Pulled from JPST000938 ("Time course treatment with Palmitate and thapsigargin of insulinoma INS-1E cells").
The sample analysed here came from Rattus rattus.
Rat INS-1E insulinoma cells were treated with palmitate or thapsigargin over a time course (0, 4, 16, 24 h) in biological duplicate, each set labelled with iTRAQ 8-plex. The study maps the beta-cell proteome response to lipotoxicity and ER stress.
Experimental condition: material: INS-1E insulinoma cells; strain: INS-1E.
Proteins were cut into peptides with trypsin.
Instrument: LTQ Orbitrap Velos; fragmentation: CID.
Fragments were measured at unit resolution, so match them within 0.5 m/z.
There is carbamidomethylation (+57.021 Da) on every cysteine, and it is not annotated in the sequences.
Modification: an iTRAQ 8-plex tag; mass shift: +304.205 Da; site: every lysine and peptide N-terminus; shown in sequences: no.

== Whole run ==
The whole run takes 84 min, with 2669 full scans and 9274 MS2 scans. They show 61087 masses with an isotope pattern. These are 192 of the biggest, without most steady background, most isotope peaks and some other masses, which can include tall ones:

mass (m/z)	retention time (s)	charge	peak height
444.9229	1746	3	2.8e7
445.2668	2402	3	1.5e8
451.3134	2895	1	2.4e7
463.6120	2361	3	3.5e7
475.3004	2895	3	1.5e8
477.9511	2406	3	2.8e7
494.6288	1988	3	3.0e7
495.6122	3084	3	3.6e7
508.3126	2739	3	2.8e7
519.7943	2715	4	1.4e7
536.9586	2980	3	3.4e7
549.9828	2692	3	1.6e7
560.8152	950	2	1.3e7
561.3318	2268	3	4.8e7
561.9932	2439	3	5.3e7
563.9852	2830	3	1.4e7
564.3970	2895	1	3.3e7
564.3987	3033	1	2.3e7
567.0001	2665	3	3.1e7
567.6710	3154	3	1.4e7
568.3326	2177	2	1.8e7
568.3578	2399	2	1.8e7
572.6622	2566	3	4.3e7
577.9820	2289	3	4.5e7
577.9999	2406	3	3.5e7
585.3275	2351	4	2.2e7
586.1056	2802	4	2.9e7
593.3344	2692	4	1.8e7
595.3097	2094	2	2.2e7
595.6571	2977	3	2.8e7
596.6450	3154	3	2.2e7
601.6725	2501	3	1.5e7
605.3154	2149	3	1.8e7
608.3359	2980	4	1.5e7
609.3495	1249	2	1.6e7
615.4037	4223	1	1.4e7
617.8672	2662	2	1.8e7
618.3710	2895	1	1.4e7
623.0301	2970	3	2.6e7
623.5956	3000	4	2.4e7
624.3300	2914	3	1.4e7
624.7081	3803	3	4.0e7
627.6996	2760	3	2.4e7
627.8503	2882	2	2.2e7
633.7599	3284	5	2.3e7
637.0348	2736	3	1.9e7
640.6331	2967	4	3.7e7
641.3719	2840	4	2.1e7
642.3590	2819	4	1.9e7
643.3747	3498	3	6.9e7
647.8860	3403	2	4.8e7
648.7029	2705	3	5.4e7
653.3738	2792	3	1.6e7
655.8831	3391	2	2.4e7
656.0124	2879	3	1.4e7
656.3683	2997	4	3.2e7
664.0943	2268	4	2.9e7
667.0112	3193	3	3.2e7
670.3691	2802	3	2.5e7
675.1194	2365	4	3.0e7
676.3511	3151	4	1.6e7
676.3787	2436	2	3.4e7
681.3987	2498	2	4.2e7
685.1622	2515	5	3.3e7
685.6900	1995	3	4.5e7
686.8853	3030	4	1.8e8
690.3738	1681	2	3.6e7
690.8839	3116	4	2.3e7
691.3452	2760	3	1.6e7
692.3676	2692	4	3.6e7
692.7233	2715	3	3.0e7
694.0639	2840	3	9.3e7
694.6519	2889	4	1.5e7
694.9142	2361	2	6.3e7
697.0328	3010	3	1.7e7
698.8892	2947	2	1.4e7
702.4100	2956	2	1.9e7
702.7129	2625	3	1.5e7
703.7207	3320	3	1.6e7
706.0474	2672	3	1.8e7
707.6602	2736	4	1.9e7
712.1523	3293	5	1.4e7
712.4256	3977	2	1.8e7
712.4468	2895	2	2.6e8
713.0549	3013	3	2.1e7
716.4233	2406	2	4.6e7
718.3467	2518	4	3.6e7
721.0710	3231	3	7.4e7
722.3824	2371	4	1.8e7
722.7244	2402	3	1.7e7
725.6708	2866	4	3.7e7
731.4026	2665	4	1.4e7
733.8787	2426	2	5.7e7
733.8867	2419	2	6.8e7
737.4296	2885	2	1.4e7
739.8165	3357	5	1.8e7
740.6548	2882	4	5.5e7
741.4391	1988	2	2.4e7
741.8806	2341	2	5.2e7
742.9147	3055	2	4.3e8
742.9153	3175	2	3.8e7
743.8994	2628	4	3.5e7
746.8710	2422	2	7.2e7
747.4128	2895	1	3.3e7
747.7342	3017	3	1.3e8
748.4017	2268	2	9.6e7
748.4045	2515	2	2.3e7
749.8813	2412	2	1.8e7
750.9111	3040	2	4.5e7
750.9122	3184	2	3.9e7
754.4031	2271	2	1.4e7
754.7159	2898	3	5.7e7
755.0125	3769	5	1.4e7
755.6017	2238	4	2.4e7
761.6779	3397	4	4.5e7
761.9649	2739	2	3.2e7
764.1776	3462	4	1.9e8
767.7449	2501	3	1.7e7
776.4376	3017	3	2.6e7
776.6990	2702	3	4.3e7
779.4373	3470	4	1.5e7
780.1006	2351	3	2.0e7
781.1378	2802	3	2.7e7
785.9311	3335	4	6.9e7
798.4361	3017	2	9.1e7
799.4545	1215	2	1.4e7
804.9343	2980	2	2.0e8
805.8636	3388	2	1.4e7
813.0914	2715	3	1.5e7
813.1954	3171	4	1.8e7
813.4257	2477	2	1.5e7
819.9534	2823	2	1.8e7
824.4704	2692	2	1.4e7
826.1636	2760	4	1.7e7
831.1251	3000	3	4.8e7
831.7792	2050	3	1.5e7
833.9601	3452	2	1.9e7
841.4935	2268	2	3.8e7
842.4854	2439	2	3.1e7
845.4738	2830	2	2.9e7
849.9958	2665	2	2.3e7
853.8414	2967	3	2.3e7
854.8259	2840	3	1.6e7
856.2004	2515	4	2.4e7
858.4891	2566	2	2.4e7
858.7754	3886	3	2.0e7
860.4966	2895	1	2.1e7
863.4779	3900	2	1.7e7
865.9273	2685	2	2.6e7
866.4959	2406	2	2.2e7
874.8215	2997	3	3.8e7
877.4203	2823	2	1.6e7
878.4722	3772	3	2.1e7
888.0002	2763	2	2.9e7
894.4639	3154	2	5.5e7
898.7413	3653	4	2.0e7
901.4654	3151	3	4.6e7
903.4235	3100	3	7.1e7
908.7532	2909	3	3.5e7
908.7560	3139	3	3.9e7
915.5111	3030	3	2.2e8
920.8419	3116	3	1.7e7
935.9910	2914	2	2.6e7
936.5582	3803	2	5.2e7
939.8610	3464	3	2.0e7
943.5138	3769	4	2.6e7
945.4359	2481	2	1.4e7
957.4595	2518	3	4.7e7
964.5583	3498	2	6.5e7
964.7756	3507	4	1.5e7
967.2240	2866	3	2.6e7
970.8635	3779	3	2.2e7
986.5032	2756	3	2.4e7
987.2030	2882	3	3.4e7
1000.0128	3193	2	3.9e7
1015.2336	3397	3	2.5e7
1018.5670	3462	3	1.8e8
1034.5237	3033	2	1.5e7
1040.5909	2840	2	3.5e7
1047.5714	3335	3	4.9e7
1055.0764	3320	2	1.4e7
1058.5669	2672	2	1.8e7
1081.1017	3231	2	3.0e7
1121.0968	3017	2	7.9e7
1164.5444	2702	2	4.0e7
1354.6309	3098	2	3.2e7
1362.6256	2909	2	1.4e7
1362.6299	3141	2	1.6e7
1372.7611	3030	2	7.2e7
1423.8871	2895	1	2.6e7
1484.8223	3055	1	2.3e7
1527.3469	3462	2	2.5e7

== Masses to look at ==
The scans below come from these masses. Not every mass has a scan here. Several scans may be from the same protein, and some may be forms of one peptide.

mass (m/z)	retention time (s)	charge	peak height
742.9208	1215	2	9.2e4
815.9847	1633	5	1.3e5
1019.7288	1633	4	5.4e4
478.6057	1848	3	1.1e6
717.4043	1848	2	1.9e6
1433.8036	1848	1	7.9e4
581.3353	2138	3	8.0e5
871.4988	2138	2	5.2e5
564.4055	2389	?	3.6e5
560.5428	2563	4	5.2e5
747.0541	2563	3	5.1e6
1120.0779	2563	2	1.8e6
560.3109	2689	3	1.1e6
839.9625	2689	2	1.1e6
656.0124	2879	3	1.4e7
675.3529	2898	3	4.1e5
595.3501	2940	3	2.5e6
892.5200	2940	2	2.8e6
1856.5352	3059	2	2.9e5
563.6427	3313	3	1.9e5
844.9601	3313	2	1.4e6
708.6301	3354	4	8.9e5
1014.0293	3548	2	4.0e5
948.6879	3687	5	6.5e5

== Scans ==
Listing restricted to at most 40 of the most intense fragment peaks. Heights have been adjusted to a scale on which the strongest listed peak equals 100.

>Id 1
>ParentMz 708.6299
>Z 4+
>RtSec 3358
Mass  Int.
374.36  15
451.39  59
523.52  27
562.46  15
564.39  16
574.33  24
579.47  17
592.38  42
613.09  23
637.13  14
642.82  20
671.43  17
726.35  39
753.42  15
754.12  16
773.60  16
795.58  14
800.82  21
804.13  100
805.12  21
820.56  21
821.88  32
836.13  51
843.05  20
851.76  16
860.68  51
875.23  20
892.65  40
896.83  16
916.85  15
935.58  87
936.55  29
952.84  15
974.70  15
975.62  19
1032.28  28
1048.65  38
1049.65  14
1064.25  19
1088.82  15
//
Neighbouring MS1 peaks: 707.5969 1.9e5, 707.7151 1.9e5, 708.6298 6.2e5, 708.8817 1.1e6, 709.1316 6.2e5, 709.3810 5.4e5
Interpretation: SSLLDDLLTESEDM(+15.99)AQRRK
Confidence: 0.99
Not ruled out: none found
Fragment ions: 451.39 = y1+, 564.39 = a3+, 574.33 = b3-H2O+, 592.38 = b3+, 613.09 = y7++, 671.43 = y14+++, 795.58 = b12-H2O++, 820.56 = b5+, 836.13 = y11++, 892.65 = y12++, 935.58 = b6+ or b14++, 1048.65 = b7+, 1049.65 = b7+ M+1, 1064.25 = y15++

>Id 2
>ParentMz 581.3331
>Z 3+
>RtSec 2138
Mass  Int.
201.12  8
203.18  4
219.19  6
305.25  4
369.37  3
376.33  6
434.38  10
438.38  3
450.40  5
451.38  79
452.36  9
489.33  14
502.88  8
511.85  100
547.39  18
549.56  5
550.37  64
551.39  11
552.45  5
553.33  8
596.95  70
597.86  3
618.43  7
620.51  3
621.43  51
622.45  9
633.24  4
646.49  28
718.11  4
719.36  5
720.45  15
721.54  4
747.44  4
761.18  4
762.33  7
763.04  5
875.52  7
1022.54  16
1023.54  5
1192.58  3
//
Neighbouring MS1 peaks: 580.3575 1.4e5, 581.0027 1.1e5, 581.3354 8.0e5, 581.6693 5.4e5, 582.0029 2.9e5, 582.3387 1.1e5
Interpretation: AIEEQM(+15.99)VAVK
Confidence: 0.99
Not ruled out: none found
Fragment ions: 376.33 = b1+, 434.38 = y5++, 438.38 = b5++, 451.38 = y1+, 452.36 = y1+ M+1, 489.33 = b2+, 502.88 = b6-H2O++, 511.85 = b6++, 550.37 = y2+, 551.39 = y2+ M+1, 596.95 = b8++, 618.43 = b3+, 621.43 = y3+, 622.45 = y3+ M+1, 646.49 = b9++, 720.45 = y4+, 721.54 = y4+ M+1, 747.44 = b4+, 875.52 = b5+, 1022.54 = b6+, 1023.54 = b6+ M+1, 1192.58 = b8+

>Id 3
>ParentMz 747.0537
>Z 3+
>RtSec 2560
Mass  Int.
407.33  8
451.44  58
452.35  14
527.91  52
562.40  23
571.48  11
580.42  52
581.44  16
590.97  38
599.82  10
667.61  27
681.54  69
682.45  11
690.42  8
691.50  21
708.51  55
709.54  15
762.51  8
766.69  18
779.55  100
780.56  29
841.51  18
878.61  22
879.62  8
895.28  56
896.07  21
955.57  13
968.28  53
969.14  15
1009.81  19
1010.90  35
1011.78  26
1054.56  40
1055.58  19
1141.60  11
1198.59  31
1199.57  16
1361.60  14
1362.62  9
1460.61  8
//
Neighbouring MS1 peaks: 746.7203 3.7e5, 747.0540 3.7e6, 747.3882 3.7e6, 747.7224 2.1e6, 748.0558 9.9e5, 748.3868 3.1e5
Interpretation: M(+15.99)EM(+15.99)INVSGYVAQEK
Confidence: 0.99
Not ruled out: none found
Fragment ions: 451.44 = y1+, 527.91 = b6++, 562.40 = y2-H2O+ or b7-H2O++, 571.48 = b7++, 580.42 = y2+, 590.97 = b8-H2O++, 599.82 = b8++, 681.54 = b9++, 690.42 = y3-H2O+, 708.51 = y3+, 709.54 = y3+ M+1, 762.51 = y4-NH3+, 766.69 = b11++, 779.55 = y4+, 780.56 = y4+ M+1, 841.51 = b4+, 878.61 = y5+, 879.62 = y5+ M+1, 895.28 = b13++, 955.57 = b5+, 1054.56 = b6+, 1055.58 = b6+ M+1, 1141.60 = b7+, 1198.59 = b8+, 1199.57 = b8+ M+1, 1361.60 = b9+, 1362.62 = b9+ M+1

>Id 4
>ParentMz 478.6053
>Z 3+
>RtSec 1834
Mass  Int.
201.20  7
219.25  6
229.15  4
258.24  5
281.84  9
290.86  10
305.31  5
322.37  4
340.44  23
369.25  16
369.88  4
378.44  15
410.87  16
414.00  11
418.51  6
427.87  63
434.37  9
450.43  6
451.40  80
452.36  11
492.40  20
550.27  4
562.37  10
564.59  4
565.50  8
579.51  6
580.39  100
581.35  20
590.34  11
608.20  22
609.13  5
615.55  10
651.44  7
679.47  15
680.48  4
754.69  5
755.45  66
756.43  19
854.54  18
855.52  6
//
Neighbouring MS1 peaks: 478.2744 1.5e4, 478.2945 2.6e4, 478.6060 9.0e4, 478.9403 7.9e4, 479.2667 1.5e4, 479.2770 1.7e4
Interpretation: ESSFVEK
Confidence: 0.98
Not ruled out: none found
Fragment ions: 290.86 = y2++, 340.44 = y3++, 369.25 = b4-H2O++, 378.44 = b4++, 414.00 = y4++, 427.87 = b5++, 434.37 = b1+ or y1-NH3+, 451.40 = y1+, 452.36 = y1+ M+1, 562.37 = y2-H2O+, 580.39 = y2+, 581.35 = y2+ M+1, 590.34 = b3-H2O+, 679.47 = y3+, 680.48 = y3+ M+1, 755.45 = b4+, 756.43 = b4+ M+1, 854.54 = b5+, 855.52 = b5+ M+1

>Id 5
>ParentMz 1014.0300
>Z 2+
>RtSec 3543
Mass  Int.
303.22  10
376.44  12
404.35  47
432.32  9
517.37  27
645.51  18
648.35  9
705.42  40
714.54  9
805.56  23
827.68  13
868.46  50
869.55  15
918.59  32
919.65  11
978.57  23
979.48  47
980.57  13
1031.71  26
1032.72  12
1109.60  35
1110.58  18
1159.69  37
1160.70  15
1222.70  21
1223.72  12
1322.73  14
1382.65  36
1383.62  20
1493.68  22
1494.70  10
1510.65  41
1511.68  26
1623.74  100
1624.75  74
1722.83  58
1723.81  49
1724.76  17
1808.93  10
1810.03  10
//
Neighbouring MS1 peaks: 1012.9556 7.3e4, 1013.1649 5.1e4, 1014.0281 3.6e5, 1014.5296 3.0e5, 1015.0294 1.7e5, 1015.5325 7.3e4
Interpretation: VIQCLIQYGSEEQR
Confidence: 0.99
Not ruled out: none found
Fragment ions: 303.22 = y2+, 376.44 = a1+, 404.35 = b1+, 432.32 = y3+, 517.37 = b2+, 645.51 = b3+, 648.35 = y5+, 705.42 = y6+, 805.56 = b4+, 868.46 = y7+, 869.55 = y7+ M+1, 918.59 = b5+, 919.65 = b5+ M+1, 978.57 = y8-H2O+, 979.48 = y8-NH3+, 980.57 = y8-NH3+ M+1, 1031.71 = b6+, 1032.72 = b6+ M+1, 1109.60 = y9+, 1110.58 = y9+ M+1, 1159.69 = b7+, 1160.70 = b7+ M+1, 1222.70 = y10+, 1223.72 = y10+ M+1, 1322.73 = b8+, 1382.65 = y11+, 1383.62 = y11+ M+1, 1493.68 = y12-NH3+, 1494.70 = y12-NH3+ M+1, 1510.65 = y12+, 1511.68 = y12+ M+1, 1623.74 = y13+, 1624.75 = y13+ M+1

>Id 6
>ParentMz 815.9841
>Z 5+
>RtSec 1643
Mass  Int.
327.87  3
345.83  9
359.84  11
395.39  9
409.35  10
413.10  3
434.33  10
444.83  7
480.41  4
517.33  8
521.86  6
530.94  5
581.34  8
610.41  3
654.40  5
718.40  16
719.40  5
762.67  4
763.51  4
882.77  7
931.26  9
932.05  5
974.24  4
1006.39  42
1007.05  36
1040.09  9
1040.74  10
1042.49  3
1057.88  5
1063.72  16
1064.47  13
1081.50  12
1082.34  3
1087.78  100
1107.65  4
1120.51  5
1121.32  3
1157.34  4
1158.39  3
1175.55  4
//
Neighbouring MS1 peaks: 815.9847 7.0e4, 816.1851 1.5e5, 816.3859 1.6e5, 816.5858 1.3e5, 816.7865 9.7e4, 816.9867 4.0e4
Interpretation: EM(+15.99)HVAATPETNARPSETAVCPASEEAAGETGGSRER
Confidence: 0.90
Not ruled out: none found
Fragment ions: 359.84 = b3++, 409.35 = b4++, 434.33 = b1+, 444.83 = b5++, 480.41 = b6++, 530.94 = b7++, 581.34 = b2+, 610.41 = y12++, 718.40 = b3+, 719.40 = b3+ M+1, 1006.39 = y29+++, 1040.09 = y30+++, 1042.49 = b7-H2O+, 1063.72 = y31+++, 1107.65 = b18++, 1157.34 = b19++

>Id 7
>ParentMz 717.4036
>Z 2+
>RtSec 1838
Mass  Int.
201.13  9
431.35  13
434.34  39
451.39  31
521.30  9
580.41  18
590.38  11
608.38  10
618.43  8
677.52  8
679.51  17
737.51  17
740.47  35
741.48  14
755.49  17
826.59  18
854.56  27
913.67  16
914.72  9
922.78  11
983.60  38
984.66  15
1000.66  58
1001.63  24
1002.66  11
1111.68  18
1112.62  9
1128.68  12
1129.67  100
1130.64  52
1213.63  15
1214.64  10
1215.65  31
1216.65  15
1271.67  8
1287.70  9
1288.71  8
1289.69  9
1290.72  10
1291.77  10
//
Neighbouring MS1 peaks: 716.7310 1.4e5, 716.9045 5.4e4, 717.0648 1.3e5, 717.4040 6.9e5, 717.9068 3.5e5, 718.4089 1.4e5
The same neutral mass as scan 4, at another charge and at about the same time. Shared peaks include scan 4's b4+, b5+, y1+ and y3+.
Interpretation: ESSFVEK
Confidence: 0.99
Not ruled out: none found
Fragment ions: 434.34 = b1+, 451.39 = y1+, 521.30 = b2+, 580.41 = y2+ or a3+, 590.38 = b3-H2O+, 608.38 = b3+, 679.51 = y3+, 737.51 = b4-H2O+, 755.49 = b4+, 826.59 = y4+, 854.56 = b5+, 913.67 = y5+, 914.72 = y5+ M+1, 983.60 = b6+, 984.66 = b6+ M+1, 1000.66 = y6+, 1001.63 = y6+ M+1

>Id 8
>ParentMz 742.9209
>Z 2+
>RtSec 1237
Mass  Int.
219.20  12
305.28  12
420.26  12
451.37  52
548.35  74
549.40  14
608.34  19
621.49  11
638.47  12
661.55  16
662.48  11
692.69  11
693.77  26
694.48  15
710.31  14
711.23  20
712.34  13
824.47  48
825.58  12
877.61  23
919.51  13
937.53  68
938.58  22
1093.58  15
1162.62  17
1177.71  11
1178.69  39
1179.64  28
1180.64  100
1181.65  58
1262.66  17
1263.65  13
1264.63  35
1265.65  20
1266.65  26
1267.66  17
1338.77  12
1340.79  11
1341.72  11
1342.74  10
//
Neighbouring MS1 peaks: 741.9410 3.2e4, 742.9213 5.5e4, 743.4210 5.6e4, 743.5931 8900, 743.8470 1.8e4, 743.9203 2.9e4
Interpretation: SSESELPK
Confidence: 0.99
Not ruled out: none found
Fragment ions: 451.37 = y1+ or a2+, 548.35 = y2+, 549.40 = y2+ M+1, 608.34 = b3+, 661.55 = y3+, 824.47 = b5+, 825.58 = b5+ M+1, 877.61 = y5+, 919.51 = b6-H2O+, 937.53 = b6+, 938.58 = b6+ M+1, 1093.58 = y7+

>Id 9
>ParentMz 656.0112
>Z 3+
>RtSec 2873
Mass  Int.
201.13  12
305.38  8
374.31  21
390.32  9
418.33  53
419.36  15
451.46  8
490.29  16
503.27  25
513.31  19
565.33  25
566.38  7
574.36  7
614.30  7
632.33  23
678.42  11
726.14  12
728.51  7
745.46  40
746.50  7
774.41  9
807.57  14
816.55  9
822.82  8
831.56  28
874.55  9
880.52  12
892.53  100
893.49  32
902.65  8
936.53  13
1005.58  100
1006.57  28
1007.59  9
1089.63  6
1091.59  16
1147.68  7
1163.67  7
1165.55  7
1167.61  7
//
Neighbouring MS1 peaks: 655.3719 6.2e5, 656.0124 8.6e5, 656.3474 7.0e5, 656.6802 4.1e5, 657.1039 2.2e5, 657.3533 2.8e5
Interpretation: NAFENVLEEEGRVR
Confidence: 0.90
Not ruled out: none found
Fragment ions: 490.29 = b2+, 728.51 = y6-NH3+, 745.46 = y6+, 746.50 = y6+ M+1, 774.41 = y13++, 874.55 = y7+, 880.52 = b5+

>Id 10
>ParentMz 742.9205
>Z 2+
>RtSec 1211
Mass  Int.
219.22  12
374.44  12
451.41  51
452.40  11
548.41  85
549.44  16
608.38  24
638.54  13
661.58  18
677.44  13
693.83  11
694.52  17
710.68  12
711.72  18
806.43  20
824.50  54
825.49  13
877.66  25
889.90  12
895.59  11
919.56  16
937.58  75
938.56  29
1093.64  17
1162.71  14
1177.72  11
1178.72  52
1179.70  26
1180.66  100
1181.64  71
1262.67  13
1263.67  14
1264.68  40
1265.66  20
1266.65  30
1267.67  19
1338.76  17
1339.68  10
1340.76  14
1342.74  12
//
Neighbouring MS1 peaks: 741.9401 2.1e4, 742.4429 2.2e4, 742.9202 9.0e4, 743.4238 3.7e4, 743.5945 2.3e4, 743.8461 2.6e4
The same precursor as scan 8 and at about the same time. The peaks in common include scan 8's b3+, b5+, b6+, y2+, y3+, y5+ and y7+.
Interpretation: SSESELPK
Confidence: 0.99
Not ruled out: none found
Fragment ions: 451.41 = y1+ or a2+, 548.41 = y2+, 549.44 = y2+ M+1, 608.38 = b3+, 661.58 = y3+, 677.44 = b4-H2O+, 806.43 = b5-H2O+, 824.50 = b5+, 825.49 = b5+ M+1, 877.66 = y5+, 919.56 = b6-H2O+, 937.58 = b6+, 938.56 = b6+ M+1, 1093.64 = y7+

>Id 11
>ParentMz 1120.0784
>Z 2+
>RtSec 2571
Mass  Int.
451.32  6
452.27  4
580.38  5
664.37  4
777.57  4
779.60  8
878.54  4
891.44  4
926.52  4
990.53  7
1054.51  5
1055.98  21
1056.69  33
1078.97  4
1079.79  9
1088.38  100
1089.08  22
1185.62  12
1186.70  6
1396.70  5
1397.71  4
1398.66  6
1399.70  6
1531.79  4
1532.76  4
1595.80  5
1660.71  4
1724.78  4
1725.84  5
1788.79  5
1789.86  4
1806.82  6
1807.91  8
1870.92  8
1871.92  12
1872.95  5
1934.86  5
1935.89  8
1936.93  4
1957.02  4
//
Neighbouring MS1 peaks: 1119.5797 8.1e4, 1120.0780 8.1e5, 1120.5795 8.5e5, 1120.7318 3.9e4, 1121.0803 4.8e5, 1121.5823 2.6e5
Same neutral mass as scan 3, at another charge and at about the same time. Recurring here: scan 3's b6+, y1+, y2+, y4+ and y5+.
Interpretation: M(+15.99)EM(+15.99)INVSGYVAQEK
Confidence: 0.90
Not ruled out: none found
Fragment ions: 451.32 = y1+, 452.27 = b1+, 580.38 = y2+, 779.60 = y4+, 878.54 = y5+, 1054.51 = b6+, 1185.62 = y8+, 1186.70 = y8+ M+1, 1398.66 = y10+, 1399.70 = y10+ M+1, 1531.79 = b11+, 1532.76 = b11+ M+1, 1788.79 = b13+, 1789.86 = b13+ M+1

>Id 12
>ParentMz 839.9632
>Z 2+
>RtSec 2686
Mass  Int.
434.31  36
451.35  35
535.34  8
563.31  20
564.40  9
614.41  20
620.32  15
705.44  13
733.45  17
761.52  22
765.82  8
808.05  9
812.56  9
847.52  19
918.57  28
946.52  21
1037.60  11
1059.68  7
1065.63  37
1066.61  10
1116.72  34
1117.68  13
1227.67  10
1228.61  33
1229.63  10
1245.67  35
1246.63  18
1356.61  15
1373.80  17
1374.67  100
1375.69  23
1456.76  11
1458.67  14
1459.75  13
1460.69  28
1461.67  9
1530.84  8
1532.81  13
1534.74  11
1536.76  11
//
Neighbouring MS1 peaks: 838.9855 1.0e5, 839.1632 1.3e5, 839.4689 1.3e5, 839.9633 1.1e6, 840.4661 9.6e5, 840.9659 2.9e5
Interpretation: EEGLNAFYK
Confidence: 0.99
Not ruled out: none found
Fragment ions: 434.31 = b1+, 451.35 = y1+, 535.34 = a2+, 563.31 = b2+, 564.40 = b2+ M+1, 614.41 = y2+, 620.32 = b3+, 705.44 = a4+, 733.45 = b4+, 761.52 = y3+, 847.52 = b5+, 918.57 = b6+, 946.52 = y5+, 1037.60 = a7+, 1059.68 = y6+, 1065.63 = b7+, 1066.61 = b7+ M+1, 1116.72 = y7+, 1117.68 = y7+ M+1, 1227.67 = y8-H2O+, 1228.61 = b8+, 1229.63 = b8+ M+1, 1245.67 = y8+, 1246.63 = y8+ M+1

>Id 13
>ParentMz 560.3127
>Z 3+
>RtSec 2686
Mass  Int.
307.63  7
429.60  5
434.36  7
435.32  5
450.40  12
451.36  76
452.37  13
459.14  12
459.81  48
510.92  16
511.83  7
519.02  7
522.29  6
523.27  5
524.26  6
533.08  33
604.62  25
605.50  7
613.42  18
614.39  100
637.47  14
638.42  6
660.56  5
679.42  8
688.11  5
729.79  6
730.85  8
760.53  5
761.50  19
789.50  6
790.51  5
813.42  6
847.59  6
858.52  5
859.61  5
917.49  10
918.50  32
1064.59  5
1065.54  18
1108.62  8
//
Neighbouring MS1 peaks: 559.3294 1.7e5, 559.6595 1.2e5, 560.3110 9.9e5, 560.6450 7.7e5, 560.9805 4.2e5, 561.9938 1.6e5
Same neutral mass as scan 12, at another charge and at about the same time. Shared peaks include that scan's b5+, b6+, b7+, y1+, y2+ and y3+.
Interpretation: EEGLNAFYK
Confidence: 0.99
Not ruled out: none found
Fragment ions: 307.63 = y2++, 451.36 = y1+, 452.37 = y1+ M+1, 459.81 = b6++, 533.08 = b7++, 614.39 = y2+, 761.50 = y3+, 847.59 = b5+, 918.50 = b6+, 1065.54 = b7+

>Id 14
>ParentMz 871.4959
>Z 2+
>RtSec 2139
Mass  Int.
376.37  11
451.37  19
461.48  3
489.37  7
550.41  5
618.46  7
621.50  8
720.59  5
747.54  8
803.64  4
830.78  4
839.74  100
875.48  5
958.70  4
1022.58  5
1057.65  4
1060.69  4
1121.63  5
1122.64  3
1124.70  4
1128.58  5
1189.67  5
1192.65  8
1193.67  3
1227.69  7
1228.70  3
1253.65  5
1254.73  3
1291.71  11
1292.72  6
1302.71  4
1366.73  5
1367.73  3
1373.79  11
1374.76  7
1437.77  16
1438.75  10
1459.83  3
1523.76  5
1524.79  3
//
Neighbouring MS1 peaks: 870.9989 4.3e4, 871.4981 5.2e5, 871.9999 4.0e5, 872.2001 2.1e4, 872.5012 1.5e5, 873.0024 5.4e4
Same neutral mass as scan 2, in a different charge state and at about the same time. Recurring here: that scan's b4+, b5+, b6+, b8+, y1+, y2+, y3+ and y4+.
Interpretation: AIEEQM(+15.99)VAVK
Confidence: 0.99
Not ruled out: none found
Fragment ions: 376.37 = b1+, 451.37 = y1+, 461.48 = a2+, 489.37 = b2+, 550.41 = y2+, 618.46 = b3+, 621.50 = y3+, 720.59 = y4+, 747.54 = b4+, 875.48 = b5+, 1022.58 = b6+, 1121.63 = b7+, 1122.64 = b7+ M+1, 1124.70 = y7+, 1192.65 = b8+, 1193.67 = b8+ M+1, 1253.65 = y8+, 1254.73 = y8+ M+1, 1291.71 = b9+, 1292.72 = b9+ M+1, 1366.73 = y9+, 1367.73 = y9+ M+1

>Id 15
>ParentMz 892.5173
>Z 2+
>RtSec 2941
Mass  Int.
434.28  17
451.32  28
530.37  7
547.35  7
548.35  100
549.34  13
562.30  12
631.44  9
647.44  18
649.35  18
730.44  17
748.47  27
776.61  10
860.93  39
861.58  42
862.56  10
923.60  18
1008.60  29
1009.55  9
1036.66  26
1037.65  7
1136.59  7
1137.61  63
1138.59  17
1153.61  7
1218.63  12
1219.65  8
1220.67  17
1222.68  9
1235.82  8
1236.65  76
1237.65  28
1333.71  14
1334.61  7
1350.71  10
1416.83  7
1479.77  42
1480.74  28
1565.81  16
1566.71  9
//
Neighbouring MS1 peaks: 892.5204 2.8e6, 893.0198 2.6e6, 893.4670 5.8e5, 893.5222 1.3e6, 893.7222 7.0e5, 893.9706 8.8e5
Interpretation: EQSVLFEVPK
Confidence: 0.99
Not ruled out: none found
Fragment ions: 434.28 = b1+, 451.32 = y1+, 530.37 = y2-H2O+, 548.35 = y2+, 549.34 = y2+ M+1, 562.30 = b2+, 631.44 = b3-H2O+, 647.44 = y3+, 649.35 = b3+, 730.44 = b4-H2O+, 748.47 = b4+, 776.61 = y4+, 861.58 = b5+, 862.56 = b5+ M+1, 923.60 = y5+, 1008.60 = b6+, 1009.55 = b6+ M+1, 1036.66 = y6+, 1037.65 = y6+ M+1, 1137.61 = b7+, 1138.59 = b7+ M+1, 1218.63 = b8-H2O+, 1222.68 = y8+, 1236.65 = b8+, 1237.65 = b8+ M+1, 1333.71 = b9+, 1334.61 = b9+ M+1, 1350.71 = y9+

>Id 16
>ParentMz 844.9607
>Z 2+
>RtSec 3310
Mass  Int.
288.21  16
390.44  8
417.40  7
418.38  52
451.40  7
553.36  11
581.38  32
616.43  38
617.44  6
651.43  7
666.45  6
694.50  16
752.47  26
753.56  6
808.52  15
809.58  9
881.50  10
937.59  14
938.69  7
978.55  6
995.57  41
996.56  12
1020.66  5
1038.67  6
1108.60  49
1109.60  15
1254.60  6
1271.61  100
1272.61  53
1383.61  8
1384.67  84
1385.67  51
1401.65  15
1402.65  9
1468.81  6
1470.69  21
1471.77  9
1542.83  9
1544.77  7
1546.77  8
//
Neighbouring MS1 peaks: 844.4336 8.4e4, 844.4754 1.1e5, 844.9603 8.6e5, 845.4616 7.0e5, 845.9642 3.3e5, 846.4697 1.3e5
Interpretation: LYLNETFSELR
Confidence: 0.99
Not ruled out: none found
Fragment ions: 288.21 = y2+, 390.44 = a1+, 417.40 = y3+, 418.38 = b1+, 553.36 = a2+, 581.38 = b2+, 651.43 = y5+, 666.45 = a3+, 694.50 = b3+, 752.47 = y6+, 753.56 = y6+ M+1, 808.52 = b4+, 809.58 = b4+ M+1, 881.50 = y7+, 937.59 = b5+, 938.69 = b5+ M+1, 978.55 = y8-NH3+, 995.57 = y8+, 996.56 = y8+ M+1, 1020.66 = b6-H2O+, 1038.67 = b6+, 1108.60 = y9+, 1109.60 = y9+ M+1, 1271.61 = y10+, 1272.61 = y10+ M+1, 1383.61 = b9-H2O+, 1384.67 = b9-NH3+, 1385.67 = b9-NH3+ M+1, 1401.65 = b9+, 1402.65 = b9+ M+1

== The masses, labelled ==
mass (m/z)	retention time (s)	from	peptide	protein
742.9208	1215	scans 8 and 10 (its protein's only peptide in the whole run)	SSESELPK	Cep170 (rests on one peptide)
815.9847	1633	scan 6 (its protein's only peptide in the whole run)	EM(+15.99)HVAATPETNARPSETAVCPASEEAAGETGGSRER	Tacc2 (rests on one peptide)
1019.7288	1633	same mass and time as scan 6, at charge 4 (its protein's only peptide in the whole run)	EM(+15.99)HVAATPETNARPSETAVCPASEEAAGETGGSRER	Tacc2 (rests on one peptide)
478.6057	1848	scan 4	ESSFVEK	Por
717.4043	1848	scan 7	ESSFVEK	Por
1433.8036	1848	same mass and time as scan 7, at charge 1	ESSFVEK	Por
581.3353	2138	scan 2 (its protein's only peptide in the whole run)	AIEEQM(+15.99)VAVK	Nat10 (rests on one peptide)
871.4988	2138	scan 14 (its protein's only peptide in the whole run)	AIEEQM(+15.99)VAVK	Nat10 (rests on one peptide)
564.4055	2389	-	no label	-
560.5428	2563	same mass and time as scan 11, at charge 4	M(+15.99)EM(+15.99)INVSGYVAQEK	Lonp1
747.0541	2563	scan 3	M(+15.99)EM(+15.99)INVSGYVAQEK	Lonp1
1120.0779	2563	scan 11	M(+15.99)EM(+15.99)INVSGYVAQEK	Lonp1
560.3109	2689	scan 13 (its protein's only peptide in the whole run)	EEGLNAFYK	Slc25a3 (rests on one peptide)
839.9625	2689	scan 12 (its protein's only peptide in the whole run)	EEGLNAFYK	Slc25a3 (rests on one peptide)
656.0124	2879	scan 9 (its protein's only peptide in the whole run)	NAFENVLEEEGRVR	Pdzk1ip1 (rests on one peptide)
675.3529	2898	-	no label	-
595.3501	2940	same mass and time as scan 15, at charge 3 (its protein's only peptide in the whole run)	EQSVLFEVPK	Sytl4 (rests on one peptide)
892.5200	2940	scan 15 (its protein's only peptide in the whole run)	EQSVLFEVPK	Sytl4 (rests on one peptide)
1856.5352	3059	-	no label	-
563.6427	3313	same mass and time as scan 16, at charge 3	LYLNETFSELR	Cad
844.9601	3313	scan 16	LYLNETFSELR	Cad
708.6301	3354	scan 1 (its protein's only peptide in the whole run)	SSLLDDLLTESEDM(+15.99)AQRRK	Dnm1l (rests on one peptide)
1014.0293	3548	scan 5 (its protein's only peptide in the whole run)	VIQCLIQYGSEEQR	Pum3 (rests on one peptide)
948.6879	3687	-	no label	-